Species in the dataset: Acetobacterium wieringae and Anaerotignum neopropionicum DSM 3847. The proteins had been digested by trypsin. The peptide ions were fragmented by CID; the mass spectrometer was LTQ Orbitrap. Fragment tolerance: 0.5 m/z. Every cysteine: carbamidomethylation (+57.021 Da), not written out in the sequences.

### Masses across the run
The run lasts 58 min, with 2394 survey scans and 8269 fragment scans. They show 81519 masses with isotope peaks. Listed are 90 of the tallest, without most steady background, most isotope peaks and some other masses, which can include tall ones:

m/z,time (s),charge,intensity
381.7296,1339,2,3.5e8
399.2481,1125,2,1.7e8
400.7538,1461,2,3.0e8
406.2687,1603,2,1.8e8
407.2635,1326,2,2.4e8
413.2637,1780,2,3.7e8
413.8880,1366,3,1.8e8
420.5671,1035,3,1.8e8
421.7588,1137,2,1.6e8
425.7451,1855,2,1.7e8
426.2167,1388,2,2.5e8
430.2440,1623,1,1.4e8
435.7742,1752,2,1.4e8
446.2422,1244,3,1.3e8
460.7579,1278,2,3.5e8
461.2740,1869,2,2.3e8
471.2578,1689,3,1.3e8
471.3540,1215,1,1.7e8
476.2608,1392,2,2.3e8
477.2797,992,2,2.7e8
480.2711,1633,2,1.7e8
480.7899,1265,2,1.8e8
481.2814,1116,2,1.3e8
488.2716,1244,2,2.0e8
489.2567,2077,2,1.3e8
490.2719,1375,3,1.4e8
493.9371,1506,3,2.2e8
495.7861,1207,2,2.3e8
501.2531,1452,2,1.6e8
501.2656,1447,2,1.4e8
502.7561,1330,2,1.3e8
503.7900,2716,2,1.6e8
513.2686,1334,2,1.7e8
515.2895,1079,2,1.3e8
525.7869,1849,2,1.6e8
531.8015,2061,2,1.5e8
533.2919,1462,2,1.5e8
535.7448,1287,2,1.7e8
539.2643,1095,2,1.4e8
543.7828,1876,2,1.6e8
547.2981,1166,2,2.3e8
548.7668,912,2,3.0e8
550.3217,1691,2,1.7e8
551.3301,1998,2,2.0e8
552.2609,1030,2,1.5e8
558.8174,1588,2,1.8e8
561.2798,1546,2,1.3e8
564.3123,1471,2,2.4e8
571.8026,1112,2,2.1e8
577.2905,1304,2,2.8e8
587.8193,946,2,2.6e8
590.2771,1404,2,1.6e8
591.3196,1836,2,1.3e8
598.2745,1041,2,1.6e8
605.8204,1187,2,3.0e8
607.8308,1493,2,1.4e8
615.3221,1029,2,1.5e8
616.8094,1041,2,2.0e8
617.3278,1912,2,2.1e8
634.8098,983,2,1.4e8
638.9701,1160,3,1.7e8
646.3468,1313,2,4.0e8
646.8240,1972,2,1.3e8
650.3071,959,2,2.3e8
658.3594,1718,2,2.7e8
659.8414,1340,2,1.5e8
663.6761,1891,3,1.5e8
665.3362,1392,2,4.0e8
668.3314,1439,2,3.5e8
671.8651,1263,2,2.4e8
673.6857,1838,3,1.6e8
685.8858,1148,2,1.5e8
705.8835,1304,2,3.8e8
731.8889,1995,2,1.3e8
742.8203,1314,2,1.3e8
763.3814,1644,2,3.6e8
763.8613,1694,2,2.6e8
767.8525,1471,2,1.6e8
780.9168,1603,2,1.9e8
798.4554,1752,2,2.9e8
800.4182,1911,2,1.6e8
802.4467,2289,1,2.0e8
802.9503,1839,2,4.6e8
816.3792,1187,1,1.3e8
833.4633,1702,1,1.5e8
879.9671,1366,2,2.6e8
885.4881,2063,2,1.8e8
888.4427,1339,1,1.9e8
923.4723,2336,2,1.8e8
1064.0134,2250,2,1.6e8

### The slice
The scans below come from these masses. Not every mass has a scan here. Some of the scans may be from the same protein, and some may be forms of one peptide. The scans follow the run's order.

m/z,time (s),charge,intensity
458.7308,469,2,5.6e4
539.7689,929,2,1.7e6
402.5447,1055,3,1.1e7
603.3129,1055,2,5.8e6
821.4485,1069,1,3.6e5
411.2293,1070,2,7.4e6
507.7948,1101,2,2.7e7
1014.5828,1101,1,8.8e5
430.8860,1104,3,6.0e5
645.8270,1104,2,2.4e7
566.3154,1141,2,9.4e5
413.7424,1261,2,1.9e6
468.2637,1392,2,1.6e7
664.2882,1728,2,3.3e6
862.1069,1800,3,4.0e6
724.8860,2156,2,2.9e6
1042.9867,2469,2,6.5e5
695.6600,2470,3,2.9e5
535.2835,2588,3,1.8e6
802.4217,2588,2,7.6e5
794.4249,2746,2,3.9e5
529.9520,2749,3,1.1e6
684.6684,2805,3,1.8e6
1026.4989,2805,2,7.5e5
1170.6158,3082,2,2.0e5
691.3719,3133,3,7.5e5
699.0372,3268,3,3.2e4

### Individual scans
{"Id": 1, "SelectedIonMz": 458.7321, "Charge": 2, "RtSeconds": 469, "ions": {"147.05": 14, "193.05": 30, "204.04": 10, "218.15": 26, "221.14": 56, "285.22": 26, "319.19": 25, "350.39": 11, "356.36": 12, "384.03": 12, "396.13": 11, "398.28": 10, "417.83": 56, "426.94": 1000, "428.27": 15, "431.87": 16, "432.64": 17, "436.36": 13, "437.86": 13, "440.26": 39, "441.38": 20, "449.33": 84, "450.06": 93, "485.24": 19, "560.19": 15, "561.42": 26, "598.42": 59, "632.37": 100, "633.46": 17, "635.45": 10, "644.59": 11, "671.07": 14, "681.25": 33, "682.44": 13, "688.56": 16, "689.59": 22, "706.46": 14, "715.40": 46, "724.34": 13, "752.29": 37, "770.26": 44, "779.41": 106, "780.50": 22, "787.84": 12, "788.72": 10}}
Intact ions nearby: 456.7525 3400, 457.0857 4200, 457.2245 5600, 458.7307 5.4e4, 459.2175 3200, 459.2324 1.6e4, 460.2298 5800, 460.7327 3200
Candidates:
* HM(+15.99)EAITAK (0.99)
Source protein: UDP-N-acetylglucosamine 1-carboxyvinyltransferase (murA, A0ABY6HCW1)
Peak assignments: y2 (218.15); b2 (285.22); y3 (319.19); parent-H2O++ (450.06); b5 (598.42); y6 (632.37); y6 13C (633.46); b6-H2O (681.25); b6-H2O 13C (682.44); b7-H2O (752.29); b7 (770.26); y7 (779.41); y7 13C (780.50)

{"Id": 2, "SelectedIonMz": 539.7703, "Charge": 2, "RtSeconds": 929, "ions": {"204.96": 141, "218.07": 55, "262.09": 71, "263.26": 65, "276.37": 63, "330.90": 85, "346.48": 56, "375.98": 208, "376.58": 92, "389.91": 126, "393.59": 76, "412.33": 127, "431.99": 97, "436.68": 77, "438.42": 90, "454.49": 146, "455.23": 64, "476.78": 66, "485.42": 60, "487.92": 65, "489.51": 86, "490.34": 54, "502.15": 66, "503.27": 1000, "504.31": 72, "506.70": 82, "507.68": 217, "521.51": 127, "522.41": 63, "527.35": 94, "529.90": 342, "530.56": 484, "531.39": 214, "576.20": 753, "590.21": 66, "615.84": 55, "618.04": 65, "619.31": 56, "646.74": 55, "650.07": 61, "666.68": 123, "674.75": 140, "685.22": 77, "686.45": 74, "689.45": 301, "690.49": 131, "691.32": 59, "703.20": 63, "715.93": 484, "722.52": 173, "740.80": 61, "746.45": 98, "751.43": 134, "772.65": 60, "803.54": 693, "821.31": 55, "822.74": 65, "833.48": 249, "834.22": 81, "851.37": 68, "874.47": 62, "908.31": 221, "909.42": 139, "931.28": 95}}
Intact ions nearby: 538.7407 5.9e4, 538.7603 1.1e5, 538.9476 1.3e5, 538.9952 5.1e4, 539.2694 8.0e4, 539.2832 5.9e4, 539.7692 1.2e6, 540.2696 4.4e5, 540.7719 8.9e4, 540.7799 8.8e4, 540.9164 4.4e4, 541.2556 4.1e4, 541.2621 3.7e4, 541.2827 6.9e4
Candidates:
* M(+15.99)GANISINSR (0.99)
Source protein: UDP-N-acetylglucosamine 1-carboxyvinyltransferase (murA, A0ABY6HCW1)
Peak assignments: b2 (204.96); y2 (262.09); y3 (375.98); b4 (389.91); b5 (503.27); b5 13C (504.31); parent-H2O++ (530.56); y5 (576.20); b6 (590.21); b7-H2O (685.22); y6 (689.45); y6 13C (690.49); b7 (703.20); y7 (803.54); y8 (874.47); y9 (931.28)

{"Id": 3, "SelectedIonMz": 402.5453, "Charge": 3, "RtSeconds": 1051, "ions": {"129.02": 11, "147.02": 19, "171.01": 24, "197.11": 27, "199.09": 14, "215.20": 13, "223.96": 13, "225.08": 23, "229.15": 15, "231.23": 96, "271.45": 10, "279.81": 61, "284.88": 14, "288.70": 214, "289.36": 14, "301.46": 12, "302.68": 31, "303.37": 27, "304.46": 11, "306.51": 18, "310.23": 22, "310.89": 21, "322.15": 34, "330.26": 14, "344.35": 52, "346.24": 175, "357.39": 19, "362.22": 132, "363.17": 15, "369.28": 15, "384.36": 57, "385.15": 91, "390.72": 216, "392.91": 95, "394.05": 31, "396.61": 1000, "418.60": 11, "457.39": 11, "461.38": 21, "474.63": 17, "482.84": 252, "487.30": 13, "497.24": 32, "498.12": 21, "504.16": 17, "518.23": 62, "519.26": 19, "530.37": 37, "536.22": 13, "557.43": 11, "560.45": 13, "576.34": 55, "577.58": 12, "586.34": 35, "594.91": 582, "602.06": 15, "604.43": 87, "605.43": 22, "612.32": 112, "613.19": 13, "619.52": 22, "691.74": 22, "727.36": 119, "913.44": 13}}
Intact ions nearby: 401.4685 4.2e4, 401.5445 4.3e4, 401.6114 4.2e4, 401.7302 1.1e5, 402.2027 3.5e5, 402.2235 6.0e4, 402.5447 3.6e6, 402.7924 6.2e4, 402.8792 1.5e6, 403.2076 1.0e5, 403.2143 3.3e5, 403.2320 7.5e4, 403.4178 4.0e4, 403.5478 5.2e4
Candidates:
* QICLDDVSKK (0.99)
Source protein: Carbon monoxide dehydrogenase (cooS1_1, A0A1F2PE74)
Peak assignments: b2-NH3 (225.08); y4++ or y6+++ (231.23); y5-H2O++ (279.81); y5++ (288.70); y3-H2O (344.35); y6++ (346.24); y3 (362.22); y3 13C (363.17); b3-NH3 (385.15); parent-H2O+++ (396.61); y4 (461.38); y8++ (482.84); b4-H2O (497.24); y5 (576.34); b5-H2O (612.32); b5-H2O 13C (613.19); b6-H2O (727.36)

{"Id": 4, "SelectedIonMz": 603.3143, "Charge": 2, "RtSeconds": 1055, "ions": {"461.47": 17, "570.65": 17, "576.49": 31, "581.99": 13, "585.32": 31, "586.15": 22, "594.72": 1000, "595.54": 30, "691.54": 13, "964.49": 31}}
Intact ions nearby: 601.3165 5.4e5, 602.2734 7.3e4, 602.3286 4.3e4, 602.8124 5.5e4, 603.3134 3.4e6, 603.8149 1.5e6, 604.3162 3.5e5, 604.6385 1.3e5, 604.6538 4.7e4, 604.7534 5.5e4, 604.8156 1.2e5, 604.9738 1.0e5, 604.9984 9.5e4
Candidates:
* QICLDDVSKK (0.90)
Source protein: Carbon monoxide dehydrogenase (cooS1_1, A0A1F2PE74)
Peak assignments: y4 (461.47); y5 (576.49); parent-H2O++ (594.72); y8 (964.49)

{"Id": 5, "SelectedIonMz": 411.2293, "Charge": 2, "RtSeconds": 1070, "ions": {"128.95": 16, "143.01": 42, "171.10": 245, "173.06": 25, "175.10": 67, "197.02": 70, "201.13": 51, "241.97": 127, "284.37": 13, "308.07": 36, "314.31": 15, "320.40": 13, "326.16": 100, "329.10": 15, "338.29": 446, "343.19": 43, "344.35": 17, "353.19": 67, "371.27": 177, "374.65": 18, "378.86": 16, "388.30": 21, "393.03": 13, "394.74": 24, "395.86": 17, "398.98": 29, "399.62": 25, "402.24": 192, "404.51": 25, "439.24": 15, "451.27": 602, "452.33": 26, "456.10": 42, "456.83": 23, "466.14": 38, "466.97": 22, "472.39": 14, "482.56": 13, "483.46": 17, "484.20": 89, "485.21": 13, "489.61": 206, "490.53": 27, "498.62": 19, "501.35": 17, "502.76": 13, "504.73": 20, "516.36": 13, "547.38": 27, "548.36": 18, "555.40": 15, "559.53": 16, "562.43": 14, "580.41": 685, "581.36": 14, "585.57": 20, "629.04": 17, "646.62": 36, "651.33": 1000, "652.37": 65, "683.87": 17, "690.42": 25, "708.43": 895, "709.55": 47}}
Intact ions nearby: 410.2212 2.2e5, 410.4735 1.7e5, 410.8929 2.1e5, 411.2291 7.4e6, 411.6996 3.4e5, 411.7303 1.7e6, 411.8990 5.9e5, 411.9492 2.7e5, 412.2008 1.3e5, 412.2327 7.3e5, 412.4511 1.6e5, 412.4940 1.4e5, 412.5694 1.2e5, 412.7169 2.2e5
Candidates:
* LGAEIYR (0.99)
Source protein: UDP-N-acetylglucosamine 1-carboxyvinyltransferase (murA, A0ABY6HCW1)
Peak assignments: a2 (143.01); b2 (171.10); y1 (175.10); b3 (241.97); y5++ (326.16); y2 (338.29); a4 (343.19); b4-H2O (353.19); b4 (371.27); parent-H2O++ (402.24); y3 (451.27); y3 13C (452.33); b5-H2O (466.14); b5 (484.20); b5 13C (485.21); y4 (580.41); y4 13C (581.36); y5 (651.33); y5 13C (652.37); y6-H2O (690.42); y6 (708.43); y6 13C (709.55)

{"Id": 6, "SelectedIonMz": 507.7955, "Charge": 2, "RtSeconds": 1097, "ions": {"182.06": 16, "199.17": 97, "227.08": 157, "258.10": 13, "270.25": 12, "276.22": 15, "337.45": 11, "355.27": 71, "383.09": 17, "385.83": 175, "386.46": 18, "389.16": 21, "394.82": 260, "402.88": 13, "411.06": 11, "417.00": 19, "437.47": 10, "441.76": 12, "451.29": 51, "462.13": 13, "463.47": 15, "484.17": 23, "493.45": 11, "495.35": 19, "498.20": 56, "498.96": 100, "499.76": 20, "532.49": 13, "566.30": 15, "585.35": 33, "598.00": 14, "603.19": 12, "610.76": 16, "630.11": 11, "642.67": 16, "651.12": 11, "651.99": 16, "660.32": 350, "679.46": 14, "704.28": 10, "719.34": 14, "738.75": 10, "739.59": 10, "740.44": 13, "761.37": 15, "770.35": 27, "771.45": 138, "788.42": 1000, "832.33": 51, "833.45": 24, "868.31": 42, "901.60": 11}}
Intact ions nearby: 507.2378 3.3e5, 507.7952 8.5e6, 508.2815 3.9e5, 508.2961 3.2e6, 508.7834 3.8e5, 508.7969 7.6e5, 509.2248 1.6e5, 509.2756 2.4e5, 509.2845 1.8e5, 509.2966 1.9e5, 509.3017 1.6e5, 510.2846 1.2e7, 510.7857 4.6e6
Candidates:
* LIQGDVIEK (0.99)
Source protein: Carbon monoxide dehydrogenase (cooS1_1, A0A1F2PE74)
Peak assignments: a2 (199.17); b2 (227.08); b3 (355.27); y7-H2O++ (385.83); y3 (389.16); y7++ (394.82); y8++ (451.29); parent-H2O++ (498.96); y5-H2O (585.35); y6 (660.32); y7-H2O (770.35); y7-NH3 (771.45); y7 (788.42); b8 (868.31)

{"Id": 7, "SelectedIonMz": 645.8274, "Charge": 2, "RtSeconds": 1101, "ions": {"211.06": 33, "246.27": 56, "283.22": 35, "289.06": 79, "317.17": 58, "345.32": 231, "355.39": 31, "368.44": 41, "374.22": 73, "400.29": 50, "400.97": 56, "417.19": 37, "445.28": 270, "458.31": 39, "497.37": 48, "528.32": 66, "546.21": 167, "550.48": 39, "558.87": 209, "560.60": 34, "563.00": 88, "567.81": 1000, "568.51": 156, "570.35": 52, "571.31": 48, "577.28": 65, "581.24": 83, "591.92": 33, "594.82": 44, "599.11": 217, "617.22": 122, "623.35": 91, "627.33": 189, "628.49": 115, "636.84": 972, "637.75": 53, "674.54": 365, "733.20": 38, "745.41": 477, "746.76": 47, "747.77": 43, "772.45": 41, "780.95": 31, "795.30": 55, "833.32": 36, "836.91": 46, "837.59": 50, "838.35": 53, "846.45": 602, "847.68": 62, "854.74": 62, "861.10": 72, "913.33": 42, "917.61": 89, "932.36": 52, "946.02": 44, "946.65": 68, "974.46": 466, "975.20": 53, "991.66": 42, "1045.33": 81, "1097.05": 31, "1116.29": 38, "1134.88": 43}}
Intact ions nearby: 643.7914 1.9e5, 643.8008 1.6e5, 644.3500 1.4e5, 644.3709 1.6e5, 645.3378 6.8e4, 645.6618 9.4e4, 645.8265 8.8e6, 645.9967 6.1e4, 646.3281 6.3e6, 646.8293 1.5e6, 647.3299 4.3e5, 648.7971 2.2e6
Candidates:
* GVCGATADTIVAR (0.99)
Source protein: Carbon monoxide dehydrogenase (cooS1_1, A0A1F2PE74)
Peak assignments: y2 (246.27); a3 (289.06); b3 (317.17); y3 (345.32); b4 (374.22); a5 (417.19); b5 (445.28); y4 (458.31); b6-H2O (528.32); b6 (546.21); y11-H2O++ (558.87); y11++ (567.81); b7-H2O (599.11); b7 (617.22); parent-H2O++ (636.84); y6 (674.54); y7 (745.41); b9 (833.32); y8 (846.45); y9 (917.61); y10 (974.46); b11 (1045.33)

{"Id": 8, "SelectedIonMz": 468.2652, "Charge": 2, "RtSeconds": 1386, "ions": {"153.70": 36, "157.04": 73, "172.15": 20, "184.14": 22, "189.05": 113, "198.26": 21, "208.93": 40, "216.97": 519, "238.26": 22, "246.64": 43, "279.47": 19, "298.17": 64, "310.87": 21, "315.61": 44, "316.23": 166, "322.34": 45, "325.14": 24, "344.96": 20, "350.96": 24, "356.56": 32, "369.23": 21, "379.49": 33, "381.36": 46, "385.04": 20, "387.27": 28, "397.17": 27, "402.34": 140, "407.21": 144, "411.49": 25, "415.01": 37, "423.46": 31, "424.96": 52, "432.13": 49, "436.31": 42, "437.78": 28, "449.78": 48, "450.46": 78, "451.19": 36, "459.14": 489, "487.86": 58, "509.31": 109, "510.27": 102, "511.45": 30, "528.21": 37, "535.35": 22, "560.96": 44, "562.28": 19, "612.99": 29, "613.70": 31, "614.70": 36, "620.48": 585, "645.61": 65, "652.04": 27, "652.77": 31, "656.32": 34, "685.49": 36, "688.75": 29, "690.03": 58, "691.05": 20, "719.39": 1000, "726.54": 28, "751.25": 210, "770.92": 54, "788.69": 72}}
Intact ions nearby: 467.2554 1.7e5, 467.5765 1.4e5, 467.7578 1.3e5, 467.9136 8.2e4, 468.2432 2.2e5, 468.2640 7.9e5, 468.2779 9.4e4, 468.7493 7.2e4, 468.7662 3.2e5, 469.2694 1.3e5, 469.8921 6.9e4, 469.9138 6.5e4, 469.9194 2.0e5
Candidates:
* SEVFAGVVK (0.98)
Source protein: Carbon monoxide dehydrogenase (cooS1_1, A0A1F2PE74)
Peak assignments: a2 (189.05); b2 (216.97); b3-H2O (298.17); b3 (316.23); y4 (402.34); parent-H2O++ (459.14); y6 (620.48); y7 (719.39)

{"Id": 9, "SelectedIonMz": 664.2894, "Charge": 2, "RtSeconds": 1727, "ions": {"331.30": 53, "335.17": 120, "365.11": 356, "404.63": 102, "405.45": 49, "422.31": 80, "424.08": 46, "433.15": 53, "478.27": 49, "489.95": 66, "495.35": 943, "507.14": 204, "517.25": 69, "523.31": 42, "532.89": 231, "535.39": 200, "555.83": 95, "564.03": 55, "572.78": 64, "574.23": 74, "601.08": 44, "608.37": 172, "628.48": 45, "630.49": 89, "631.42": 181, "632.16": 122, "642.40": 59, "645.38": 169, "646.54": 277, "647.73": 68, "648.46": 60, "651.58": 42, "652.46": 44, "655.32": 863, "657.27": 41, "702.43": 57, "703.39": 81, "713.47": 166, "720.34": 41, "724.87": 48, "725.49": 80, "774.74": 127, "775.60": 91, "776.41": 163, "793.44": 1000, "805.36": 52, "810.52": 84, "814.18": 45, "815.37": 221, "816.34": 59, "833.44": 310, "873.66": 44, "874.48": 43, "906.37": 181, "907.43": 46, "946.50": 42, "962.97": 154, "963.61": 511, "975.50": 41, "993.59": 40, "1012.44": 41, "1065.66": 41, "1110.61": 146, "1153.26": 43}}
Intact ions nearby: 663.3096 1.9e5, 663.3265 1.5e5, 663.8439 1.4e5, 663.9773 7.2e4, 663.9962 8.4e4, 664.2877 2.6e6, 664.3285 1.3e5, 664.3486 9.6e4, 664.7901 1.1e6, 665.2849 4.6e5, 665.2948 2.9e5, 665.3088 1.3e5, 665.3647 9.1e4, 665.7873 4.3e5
Candidates:
* CGFGLQGICCR (0.99)
Source protein: Carbon monoxide dehydrogenase (cooS1_1, A0A1F2PE74)
Peak assignments: y2 (335.17); b3 (365.11); b4 (422.31); y3-NH3 (478.27); y3 (495.35); b5-H2O (517.25); b5 (535.39); y9++ (555.83); y4 (608.37); b6-H2O (645.38); parent-H2O++ (655.32); b7-H2O (702.43); b7-NH3 (703.39); b7 (720.34); y6-NH3 (776.41); y6 (793.44); b8-H2O (815.37); b8 (833.44); y7 (906.37); y7 13C (907.43); y8-NH3 (946.50); y8 (963.61); b9-H2O (975.50); b9 (993.59); y9 (1110.61)

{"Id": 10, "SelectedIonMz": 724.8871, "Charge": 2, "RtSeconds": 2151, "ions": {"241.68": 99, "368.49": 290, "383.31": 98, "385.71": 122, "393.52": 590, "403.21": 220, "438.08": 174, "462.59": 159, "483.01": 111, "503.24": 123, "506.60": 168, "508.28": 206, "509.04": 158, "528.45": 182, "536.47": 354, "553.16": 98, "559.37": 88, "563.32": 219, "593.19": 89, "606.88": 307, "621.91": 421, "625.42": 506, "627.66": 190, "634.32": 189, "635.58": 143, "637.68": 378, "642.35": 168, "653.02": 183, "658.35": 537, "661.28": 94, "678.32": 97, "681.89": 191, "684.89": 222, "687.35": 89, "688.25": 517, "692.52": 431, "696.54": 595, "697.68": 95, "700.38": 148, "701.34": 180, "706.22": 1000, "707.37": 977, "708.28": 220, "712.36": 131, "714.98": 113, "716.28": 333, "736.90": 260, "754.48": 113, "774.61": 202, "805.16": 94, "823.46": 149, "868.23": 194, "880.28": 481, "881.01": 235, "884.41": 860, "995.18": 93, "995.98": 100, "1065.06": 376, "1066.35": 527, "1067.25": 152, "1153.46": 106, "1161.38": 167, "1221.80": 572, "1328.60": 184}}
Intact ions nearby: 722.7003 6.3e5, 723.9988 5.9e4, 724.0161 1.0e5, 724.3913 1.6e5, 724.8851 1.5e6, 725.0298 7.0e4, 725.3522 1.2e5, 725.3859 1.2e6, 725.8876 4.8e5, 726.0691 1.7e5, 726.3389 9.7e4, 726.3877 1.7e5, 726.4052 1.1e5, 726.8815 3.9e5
Candidates: no reliable match

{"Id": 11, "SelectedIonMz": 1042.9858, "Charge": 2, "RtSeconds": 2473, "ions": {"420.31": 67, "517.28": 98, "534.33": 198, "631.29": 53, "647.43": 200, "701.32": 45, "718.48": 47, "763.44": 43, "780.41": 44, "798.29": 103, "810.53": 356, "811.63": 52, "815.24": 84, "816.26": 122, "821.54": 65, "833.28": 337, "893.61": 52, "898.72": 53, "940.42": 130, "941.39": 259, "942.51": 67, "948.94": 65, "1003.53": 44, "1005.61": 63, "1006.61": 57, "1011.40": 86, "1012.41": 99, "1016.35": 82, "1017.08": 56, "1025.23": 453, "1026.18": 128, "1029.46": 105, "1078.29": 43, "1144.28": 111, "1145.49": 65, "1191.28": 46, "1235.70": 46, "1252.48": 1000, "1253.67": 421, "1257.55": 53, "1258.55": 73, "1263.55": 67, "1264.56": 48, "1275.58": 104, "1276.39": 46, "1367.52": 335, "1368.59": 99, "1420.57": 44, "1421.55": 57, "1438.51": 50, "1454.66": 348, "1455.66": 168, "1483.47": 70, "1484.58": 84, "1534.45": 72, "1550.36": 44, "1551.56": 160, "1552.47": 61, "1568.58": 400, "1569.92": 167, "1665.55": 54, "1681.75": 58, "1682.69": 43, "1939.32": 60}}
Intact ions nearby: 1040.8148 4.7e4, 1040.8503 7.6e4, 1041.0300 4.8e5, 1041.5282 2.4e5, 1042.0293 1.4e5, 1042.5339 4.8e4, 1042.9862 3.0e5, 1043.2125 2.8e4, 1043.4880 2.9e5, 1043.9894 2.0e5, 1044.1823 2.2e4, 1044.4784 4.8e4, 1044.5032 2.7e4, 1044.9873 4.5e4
Candidates:
* TSTNLNSDPVDMYLNCLK (0.99)
Source protein: Carbon monoxide dehydrogenase (cooS1_1, A0A1F2PE74)
Peak assignments: y3 (420.31); b5 (517.28); y4 (534.33); b6 (631.29); y5 (647.43); b7-NH3 (701.32); b7 (718.48); y6 (810.53); y6 13C (811.63); b8-H2O (815.24); b8-NH3 (816.26); b8 (833.28); y15++ (898.72); y7 (941.39); y7 13C (942.51); y16++ (948.94); b10-H2O (1011.40); b10-NH3 (1012.41); b10 (1029.46); b11 (1144.28); y10 (1252.48); y10 13C (1253.67); b12-H2O (1257.55); b12-NH3 (1258.55); b12 (1275.58); b12 13C (1276.39); y11 (1367.52); y11 13C (1368.59); b13-H2O (1420.57); b13-NH3 (1421.55); b13 (1438.51); y12 (1454.66); y12 13C (1455.66); b14 (1551.56); b14 13C (1552.47); y13 (1568.58); b15 (1665.55); y14 (1681.75); y14 13C (1682.69)

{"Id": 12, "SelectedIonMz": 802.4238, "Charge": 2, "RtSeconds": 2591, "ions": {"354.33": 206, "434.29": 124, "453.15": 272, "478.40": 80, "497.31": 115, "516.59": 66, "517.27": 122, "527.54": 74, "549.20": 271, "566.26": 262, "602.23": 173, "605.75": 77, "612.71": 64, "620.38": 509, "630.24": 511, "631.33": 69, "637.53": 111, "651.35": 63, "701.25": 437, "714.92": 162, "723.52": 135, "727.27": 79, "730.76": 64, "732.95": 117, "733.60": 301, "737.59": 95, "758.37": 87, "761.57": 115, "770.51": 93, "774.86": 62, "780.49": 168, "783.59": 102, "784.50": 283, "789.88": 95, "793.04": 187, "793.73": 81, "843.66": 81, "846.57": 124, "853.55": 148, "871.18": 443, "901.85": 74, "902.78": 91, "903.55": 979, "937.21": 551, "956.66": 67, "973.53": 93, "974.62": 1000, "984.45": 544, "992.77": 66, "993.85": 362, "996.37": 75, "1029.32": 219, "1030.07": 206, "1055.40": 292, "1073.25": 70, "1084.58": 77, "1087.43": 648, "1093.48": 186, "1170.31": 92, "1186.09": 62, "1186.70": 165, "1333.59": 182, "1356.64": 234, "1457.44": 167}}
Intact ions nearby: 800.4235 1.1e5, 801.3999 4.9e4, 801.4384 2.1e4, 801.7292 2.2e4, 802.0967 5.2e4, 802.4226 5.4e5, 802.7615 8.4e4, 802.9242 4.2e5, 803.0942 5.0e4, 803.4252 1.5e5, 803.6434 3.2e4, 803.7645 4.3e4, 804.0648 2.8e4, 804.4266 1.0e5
Candidates:
* AGAAM(+15.99)VIAGLIADGETK (0.99)
Source protein: UDP-N-acetylglucosamine 1-carboxyvinyltransferase (murA, A0ABY6HCW1)
Peak assignments: y4 (434.29); b6 (517.27); y5 (549.20); a7 or y6-H2O (602.23); y6 (620.38); b7 (630.24); b7 13C (631.33); b8 (701.25); y7 (733.60); b9 (758.37); y8 (846.57); b10 (871.18); y9 (903.55); y10 (974.62); b11 (984.45); b12 (1055.40); y11 (1087.43); b13 (1170.31); y12 (1186.70); y13 (1333.59); b15 (1356.64)

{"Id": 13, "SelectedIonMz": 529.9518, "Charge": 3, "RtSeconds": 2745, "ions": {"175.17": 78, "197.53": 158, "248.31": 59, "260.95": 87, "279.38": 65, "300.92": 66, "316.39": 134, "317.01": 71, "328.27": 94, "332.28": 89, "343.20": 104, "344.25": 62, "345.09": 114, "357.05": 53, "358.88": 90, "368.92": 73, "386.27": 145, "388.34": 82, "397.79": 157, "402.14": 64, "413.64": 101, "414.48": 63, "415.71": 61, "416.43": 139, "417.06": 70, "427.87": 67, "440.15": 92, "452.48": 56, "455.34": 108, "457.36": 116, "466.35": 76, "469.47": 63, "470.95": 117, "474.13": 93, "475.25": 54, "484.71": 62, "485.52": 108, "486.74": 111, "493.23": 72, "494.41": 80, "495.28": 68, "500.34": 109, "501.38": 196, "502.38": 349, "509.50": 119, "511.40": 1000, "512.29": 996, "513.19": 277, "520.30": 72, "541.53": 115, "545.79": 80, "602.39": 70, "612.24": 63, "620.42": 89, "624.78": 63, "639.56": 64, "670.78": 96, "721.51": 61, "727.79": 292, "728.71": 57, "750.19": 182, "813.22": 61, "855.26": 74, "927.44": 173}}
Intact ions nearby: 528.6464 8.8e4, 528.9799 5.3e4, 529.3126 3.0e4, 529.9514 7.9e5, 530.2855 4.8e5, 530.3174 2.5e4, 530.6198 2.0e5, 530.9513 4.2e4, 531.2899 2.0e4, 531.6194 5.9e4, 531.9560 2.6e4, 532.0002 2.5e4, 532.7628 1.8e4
Candidates:
* AGAAMVIAGLIADGETK (0.90)
Source protein: UDP-N-acetylglucosamine 1-carboxyvinyltransferase (murA, A0ABY6HCW1)
Peak assignments: y2 (248.31); b8++ (343.20); b5 (402.14); y9++ (452.48); b6 (501.38); b12-H2O++ (511.40); b12++ (520.30); y6 (620.42); b15++ (670.78)

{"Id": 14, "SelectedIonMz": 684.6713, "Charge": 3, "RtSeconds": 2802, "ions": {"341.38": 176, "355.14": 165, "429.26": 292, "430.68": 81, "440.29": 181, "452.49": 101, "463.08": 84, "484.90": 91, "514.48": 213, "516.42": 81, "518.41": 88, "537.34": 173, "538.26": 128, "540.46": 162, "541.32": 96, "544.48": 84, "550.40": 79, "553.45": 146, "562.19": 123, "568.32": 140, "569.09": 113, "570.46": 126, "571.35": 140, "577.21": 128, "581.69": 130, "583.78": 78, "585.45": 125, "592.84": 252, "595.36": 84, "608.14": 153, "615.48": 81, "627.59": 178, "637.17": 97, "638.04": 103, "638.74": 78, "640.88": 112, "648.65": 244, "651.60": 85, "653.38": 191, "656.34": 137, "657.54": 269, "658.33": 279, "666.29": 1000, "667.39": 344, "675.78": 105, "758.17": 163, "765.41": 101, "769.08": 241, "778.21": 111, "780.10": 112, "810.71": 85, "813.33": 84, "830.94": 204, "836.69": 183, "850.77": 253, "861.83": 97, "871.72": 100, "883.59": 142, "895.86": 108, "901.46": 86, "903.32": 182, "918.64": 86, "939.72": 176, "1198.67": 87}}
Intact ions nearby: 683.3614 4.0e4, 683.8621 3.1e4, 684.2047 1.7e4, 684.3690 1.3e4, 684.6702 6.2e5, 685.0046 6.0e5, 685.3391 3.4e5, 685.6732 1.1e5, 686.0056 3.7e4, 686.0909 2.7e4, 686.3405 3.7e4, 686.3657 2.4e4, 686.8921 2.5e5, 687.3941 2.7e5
Candidates:
* ESQSNEIIDSVIEAYQAR (0.90)
Source protein: Carbon monoxide dehydrogenase (cooS1_1, A0A1F2PE74)
Peak assignments: y4 (537.34); b12++ or b6-NH3 (658.33); b8 (901.46); y16++ (918.64); b17++ (939.72)

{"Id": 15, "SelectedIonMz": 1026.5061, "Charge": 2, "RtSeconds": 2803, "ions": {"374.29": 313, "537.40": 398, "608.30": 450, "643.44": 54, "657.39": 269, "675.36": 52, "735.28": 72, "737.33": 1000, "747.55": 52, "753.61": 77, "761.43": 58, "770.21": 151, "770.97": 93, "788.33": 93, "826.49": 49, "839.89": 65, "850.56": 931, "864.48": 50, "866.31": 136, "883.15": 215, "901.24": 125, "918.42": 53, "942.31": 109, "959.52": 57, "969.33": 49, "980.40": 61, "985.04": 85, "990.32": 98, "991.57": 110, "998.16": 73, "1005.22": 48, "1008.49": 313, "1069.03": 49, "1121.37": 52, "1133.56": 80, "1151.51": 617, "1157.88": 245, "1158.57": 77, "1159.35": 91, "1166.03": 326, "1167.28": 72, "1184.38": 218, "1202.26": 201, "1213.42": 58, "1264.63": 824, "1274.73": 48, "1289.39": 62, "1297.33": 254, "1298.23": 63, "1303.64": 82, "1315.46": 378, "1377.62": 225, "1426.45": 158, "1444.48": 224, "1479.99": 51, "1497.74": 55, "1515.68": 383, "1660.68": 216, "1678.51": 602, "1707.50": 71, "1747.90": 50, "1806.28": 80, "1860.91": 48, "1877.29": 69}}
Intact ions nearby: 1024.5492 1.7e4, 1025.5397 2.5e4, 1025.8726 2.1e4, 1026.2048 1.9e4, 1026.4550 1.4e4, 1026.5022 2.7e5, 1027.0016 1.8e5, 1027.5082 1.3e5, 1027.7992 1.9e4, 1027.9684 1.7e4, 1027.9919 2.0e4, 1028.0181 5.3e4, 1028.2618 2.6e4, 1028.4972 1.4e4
The same neutral mass as scan 14, in a different charge state and at about the same time. Recurring here: that scan's b8, y4 and y16++.
Candidates:
* ESQSNEIIDSVIEAYQAR (0.90)
Source protein: Carbon monoxide dehydrogenase (cooS1_1, A0A1F2PE74)
Peak assignments: y3 (374.29); y4 (537.40); y5 (608.30); b6-H2O (657.39); b6 (675.36); y6 (737.33); b7-H2O (770.21); b7 (788.33); y7 (850.56); b8-H2O (883.15); b8 (901.24); y16++ (918.42); y10-H2O (1133.56); y10 (1151.51); b11-H2O (1184.38); b11 (1202.26); y11 (1264.63); b12 (1315.46); y12 (1377.62); b13-H2O (1426.45); b13 (1444.48); b14-H2O (1497.74); b14 (1515.68); b15-H2O (1660.68); b15 (1678.51); b17-NH3 (1860.91)

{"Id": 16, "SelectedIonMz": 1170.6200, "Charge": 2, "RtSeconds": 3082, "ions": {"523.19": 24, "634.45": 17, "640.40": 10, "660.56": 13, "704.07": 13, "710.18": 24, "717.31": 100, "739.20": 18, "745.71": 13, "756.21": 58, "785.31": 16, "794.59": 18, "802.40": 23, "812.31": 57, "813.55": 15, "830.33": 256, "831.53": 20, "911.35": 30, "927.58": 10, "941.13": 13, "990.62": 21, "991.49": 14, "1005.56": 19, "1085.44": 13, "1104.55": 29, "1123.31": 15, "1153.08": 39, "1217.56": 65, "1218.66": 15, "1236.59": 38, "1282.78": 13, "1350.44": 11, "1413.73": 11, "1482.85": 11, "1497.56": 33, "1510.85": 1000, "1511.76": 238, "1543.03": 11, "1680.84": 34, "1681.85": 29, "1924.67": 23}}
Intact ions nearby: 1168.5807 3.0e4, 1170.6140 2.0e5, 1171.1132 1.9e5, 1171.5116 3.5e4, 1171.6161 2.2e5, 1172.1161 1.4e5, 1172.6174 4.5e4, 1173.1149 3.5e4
Candidates:
* AVCESLGIPPVLNFGPCLAIGR (0.99)
Source protein: Carbon monoxide dehydrogenase (cooS1_1, A0A1F2PE74)
Peak assignments: b7 (717.31); y14++ (756.21); a8 (802.40); b8-H2O (812.31); b8 (830.33); b8 13C (831.53); y9 (990.62); y9 13C (991.49); y10 (1104.55); y11 (1217.56); b12 (1236.59); b14 (1497.56); y14 (1510.85); y14 13C (1511.76); y16 (1680.84); y16 13C (1681.85); b18 (1924.67)

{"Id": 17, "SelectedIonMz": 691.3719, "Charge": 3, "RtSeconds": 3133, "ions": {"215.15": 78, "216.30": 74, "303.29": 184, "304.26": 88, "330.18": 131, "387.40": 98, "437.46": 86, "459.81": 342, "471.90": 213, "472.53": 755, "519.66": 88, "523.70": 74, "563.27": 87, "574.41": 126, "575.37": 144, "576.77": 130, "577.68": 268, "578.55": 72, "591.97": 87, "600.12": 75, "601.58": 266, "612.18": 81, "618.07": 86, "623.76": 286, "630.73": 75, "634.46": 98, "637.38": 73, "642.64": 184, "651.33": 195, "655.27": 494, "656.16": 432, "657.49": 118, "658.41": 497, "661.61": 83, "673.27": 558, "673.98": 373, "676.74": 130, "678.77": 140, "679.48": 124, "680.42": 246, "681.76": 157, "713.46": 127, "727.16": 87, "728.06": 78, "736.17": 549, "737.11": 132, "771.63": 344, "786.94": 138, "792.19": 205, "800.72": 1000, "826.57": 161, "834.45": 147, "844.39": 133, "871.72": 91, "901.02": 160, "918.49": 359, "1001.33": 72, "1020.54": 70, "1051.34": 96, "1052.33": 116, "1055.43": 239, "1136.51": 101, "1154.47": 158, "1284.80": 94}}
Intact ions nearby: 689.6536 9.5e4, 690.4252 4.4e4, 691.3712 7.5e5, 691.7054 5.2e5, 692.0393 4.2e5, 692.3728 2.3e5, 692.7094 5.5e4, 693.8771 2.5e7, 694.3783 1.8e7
Candidates:
* GLTLTNLLNDVM(+15.99)LGEPSIR (0.99)
Source protein: Carbon monoxide dehydrogenase (cooS1_1, A0A1F2PE74)
Peak assignments: y8++ (459.81); y4 (472.53); y5 (601.58); y11++ (623.76); b12-H2O++ (642.64); b12++ (651.33); y6 (658.41); y12++ (680.42); b7 (713.46); y7 (771.63); b15-H2O++ (792.19); b15++ (800.72); b8 (826.57); y15++ (844.39); y16++ (901.02); y8 (918.49); b10 (1055.43)

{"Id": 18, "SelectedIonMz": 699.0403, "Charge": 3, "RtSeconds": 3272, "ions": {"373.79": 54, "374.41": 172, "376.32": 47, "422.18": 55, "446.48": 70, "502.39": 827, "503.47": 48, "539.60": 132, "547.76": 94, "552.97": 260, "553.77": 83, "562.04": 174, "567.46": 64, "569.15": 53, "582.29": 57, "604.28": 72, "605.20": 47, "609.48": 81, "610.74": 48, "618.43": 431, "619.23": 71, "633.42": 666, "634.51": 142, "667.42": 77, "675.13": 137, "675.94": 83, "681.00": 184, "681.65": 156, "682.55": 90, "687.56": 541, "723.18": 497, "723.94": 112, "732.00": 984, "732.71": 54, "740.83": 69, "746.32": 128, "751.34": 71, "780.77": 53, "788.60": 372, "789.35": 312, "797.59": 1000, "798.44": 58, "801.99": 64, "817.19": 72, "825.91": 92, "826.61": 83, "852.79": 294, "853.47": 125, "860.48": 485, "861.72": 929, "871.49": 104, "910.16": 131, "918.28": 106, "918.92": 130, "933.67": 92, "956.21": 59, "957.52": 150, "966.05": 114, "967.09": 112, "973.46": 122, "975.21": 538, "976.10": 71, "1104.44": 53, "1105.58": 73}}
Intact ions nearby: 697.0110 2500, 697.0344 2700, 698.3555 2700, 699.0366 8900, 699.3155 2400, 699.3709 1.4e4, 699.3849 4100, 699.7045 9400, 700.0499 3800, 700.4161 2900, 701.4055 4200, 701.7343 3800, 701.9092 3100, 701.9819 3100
Candidates:
* EPHIVDVANFLNLMGANIK (0.99)
Source protein: UDP-N-acetylglucosamine 1-carboxyvinyltransferase (murA, A0ABY6HCW1)
Peak assignments: y7++ (373.79); y3 (374.41); y5 (502.39); y5 13C (503.47); b10-H2O++ (552.97); b10++ (562.04); y6 (633.42); y6 13C (634.51); b13-H2O++ (723.18); b13++ (732.00); y7 (746.32); b14-H2O++ (788.60); b14++ (797.59); b15++ (825.91); y8 (860.48); b16++ (861.72); b17++ (918.92); b9-H2O (957.52); b18-H2O++ (966.05); y9 (973.46); b18++ (975.21); b10-NH3 (1105.58)

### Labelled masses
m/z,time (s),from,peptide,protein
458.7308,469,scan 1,HM(+15.99)EAITAK,murA
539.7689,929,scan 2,M(+15.99)GANISINSR,murA
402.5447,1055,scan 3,QICLDDVSKK,Carbon monoxide dehydrogenase (A0A1F2PE74)
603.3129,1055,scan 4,QICLDDVSKK,Carbon monoxide dehydrogenase (A0A1F2PE74)
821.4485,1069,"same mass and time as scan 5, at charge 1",LGAEIYR,murA
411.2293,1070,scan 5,LGAEIYR,murA
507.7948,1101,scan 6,LIQGDVIEK,Carbon monoxide dehydrogenase (A0A1F2PE74)
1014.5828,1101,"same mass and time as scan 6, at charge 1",LIQGDVIEK,Carbon monoxide dehydrogenase (A0A1F2PE74)
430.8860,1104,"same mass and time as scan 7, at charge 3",GVCGATADTIVAR,Carbon monoxide dehydrogenase (A0A1F2PE74)
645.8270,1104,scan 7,GVCGATADTIVAR,Carbon monoxide dehydrogenase (A0A1F2PE74)
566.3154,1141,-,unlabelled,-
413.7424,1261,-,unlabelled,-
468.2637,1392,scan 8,SEVFAGVVK,Carbon monoxide dehydrogenase (A0A1F2PE74)
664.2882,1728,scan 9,CGFGLQGICCR,Carbon monoxide dehydrogenase (A0A1F2PE74)
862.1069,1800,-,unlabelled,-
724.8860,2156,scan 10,unlabelled,-
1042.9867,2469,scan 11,TSTNLNSDPVDMYLNCLK,Carbon monoxide dehydrogenase (A0A1F2PE74)
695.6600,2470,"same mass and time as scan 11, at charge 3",TSTNLNSDPVDMYLNCLK,Carbon monoxide dehydrogenase (A0A1F2PE74)
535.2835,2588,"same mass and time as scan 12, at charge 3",AGAAM(+15.99)VIAGLIADGETK,murA
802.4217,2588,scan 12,AGAAM(+15.99)VIAGLIADGETK,murA
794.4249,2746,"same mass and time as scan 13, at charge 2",AGAAMVIAGLIADGETK,murA
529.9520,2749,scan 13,AGAAMVIAGLIADGETK,murA
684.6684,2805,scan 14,ESQSNEIIDSVIEAYQAR,Carbon monoxide dehydrogenase (A0A1F2PE74)
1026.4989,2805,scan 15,ESQSNEIIDSVIEAYQAR,Carbon monoxide dehydrogenase (A0A1F2PE74)
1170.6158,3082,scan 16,AVCESLGIPPVLNFGPCLAIGR,Carbon monoxide dehydrogenase (A0A1F2PE74)
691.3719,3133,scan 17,GLTLTNLLNDVM(+15.99)LGEPSIR,Carbon monoxide dehydrogenase (A0A1F2PE74)
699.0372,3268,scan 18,EPHIVDVANFLNLMGANIK,murA

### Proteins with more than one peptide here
- Scans 1, 2, 5, 12, 13 and 18: 5 peptides of UDP-N-acetylglucosamine 1-carboxyvinyltransferase (murA, A0ABY6HCW1). These scans cover residues 60-66, 190-208, 260-267, 342-351 and 373-389 of its 425 residues.
- Scans 3, 4, 6, 7, 8, 9, 11, 14, 15, 16 and 17: 9 peptides of Carbon monoxide dehydrogenase (cooS1_1, A0A1F2PE74). These scans cover residues 40-50, 66-78, 182-208, 217-235, 268-276, 352-361, 375-392 and 503-524 of its 627 residues.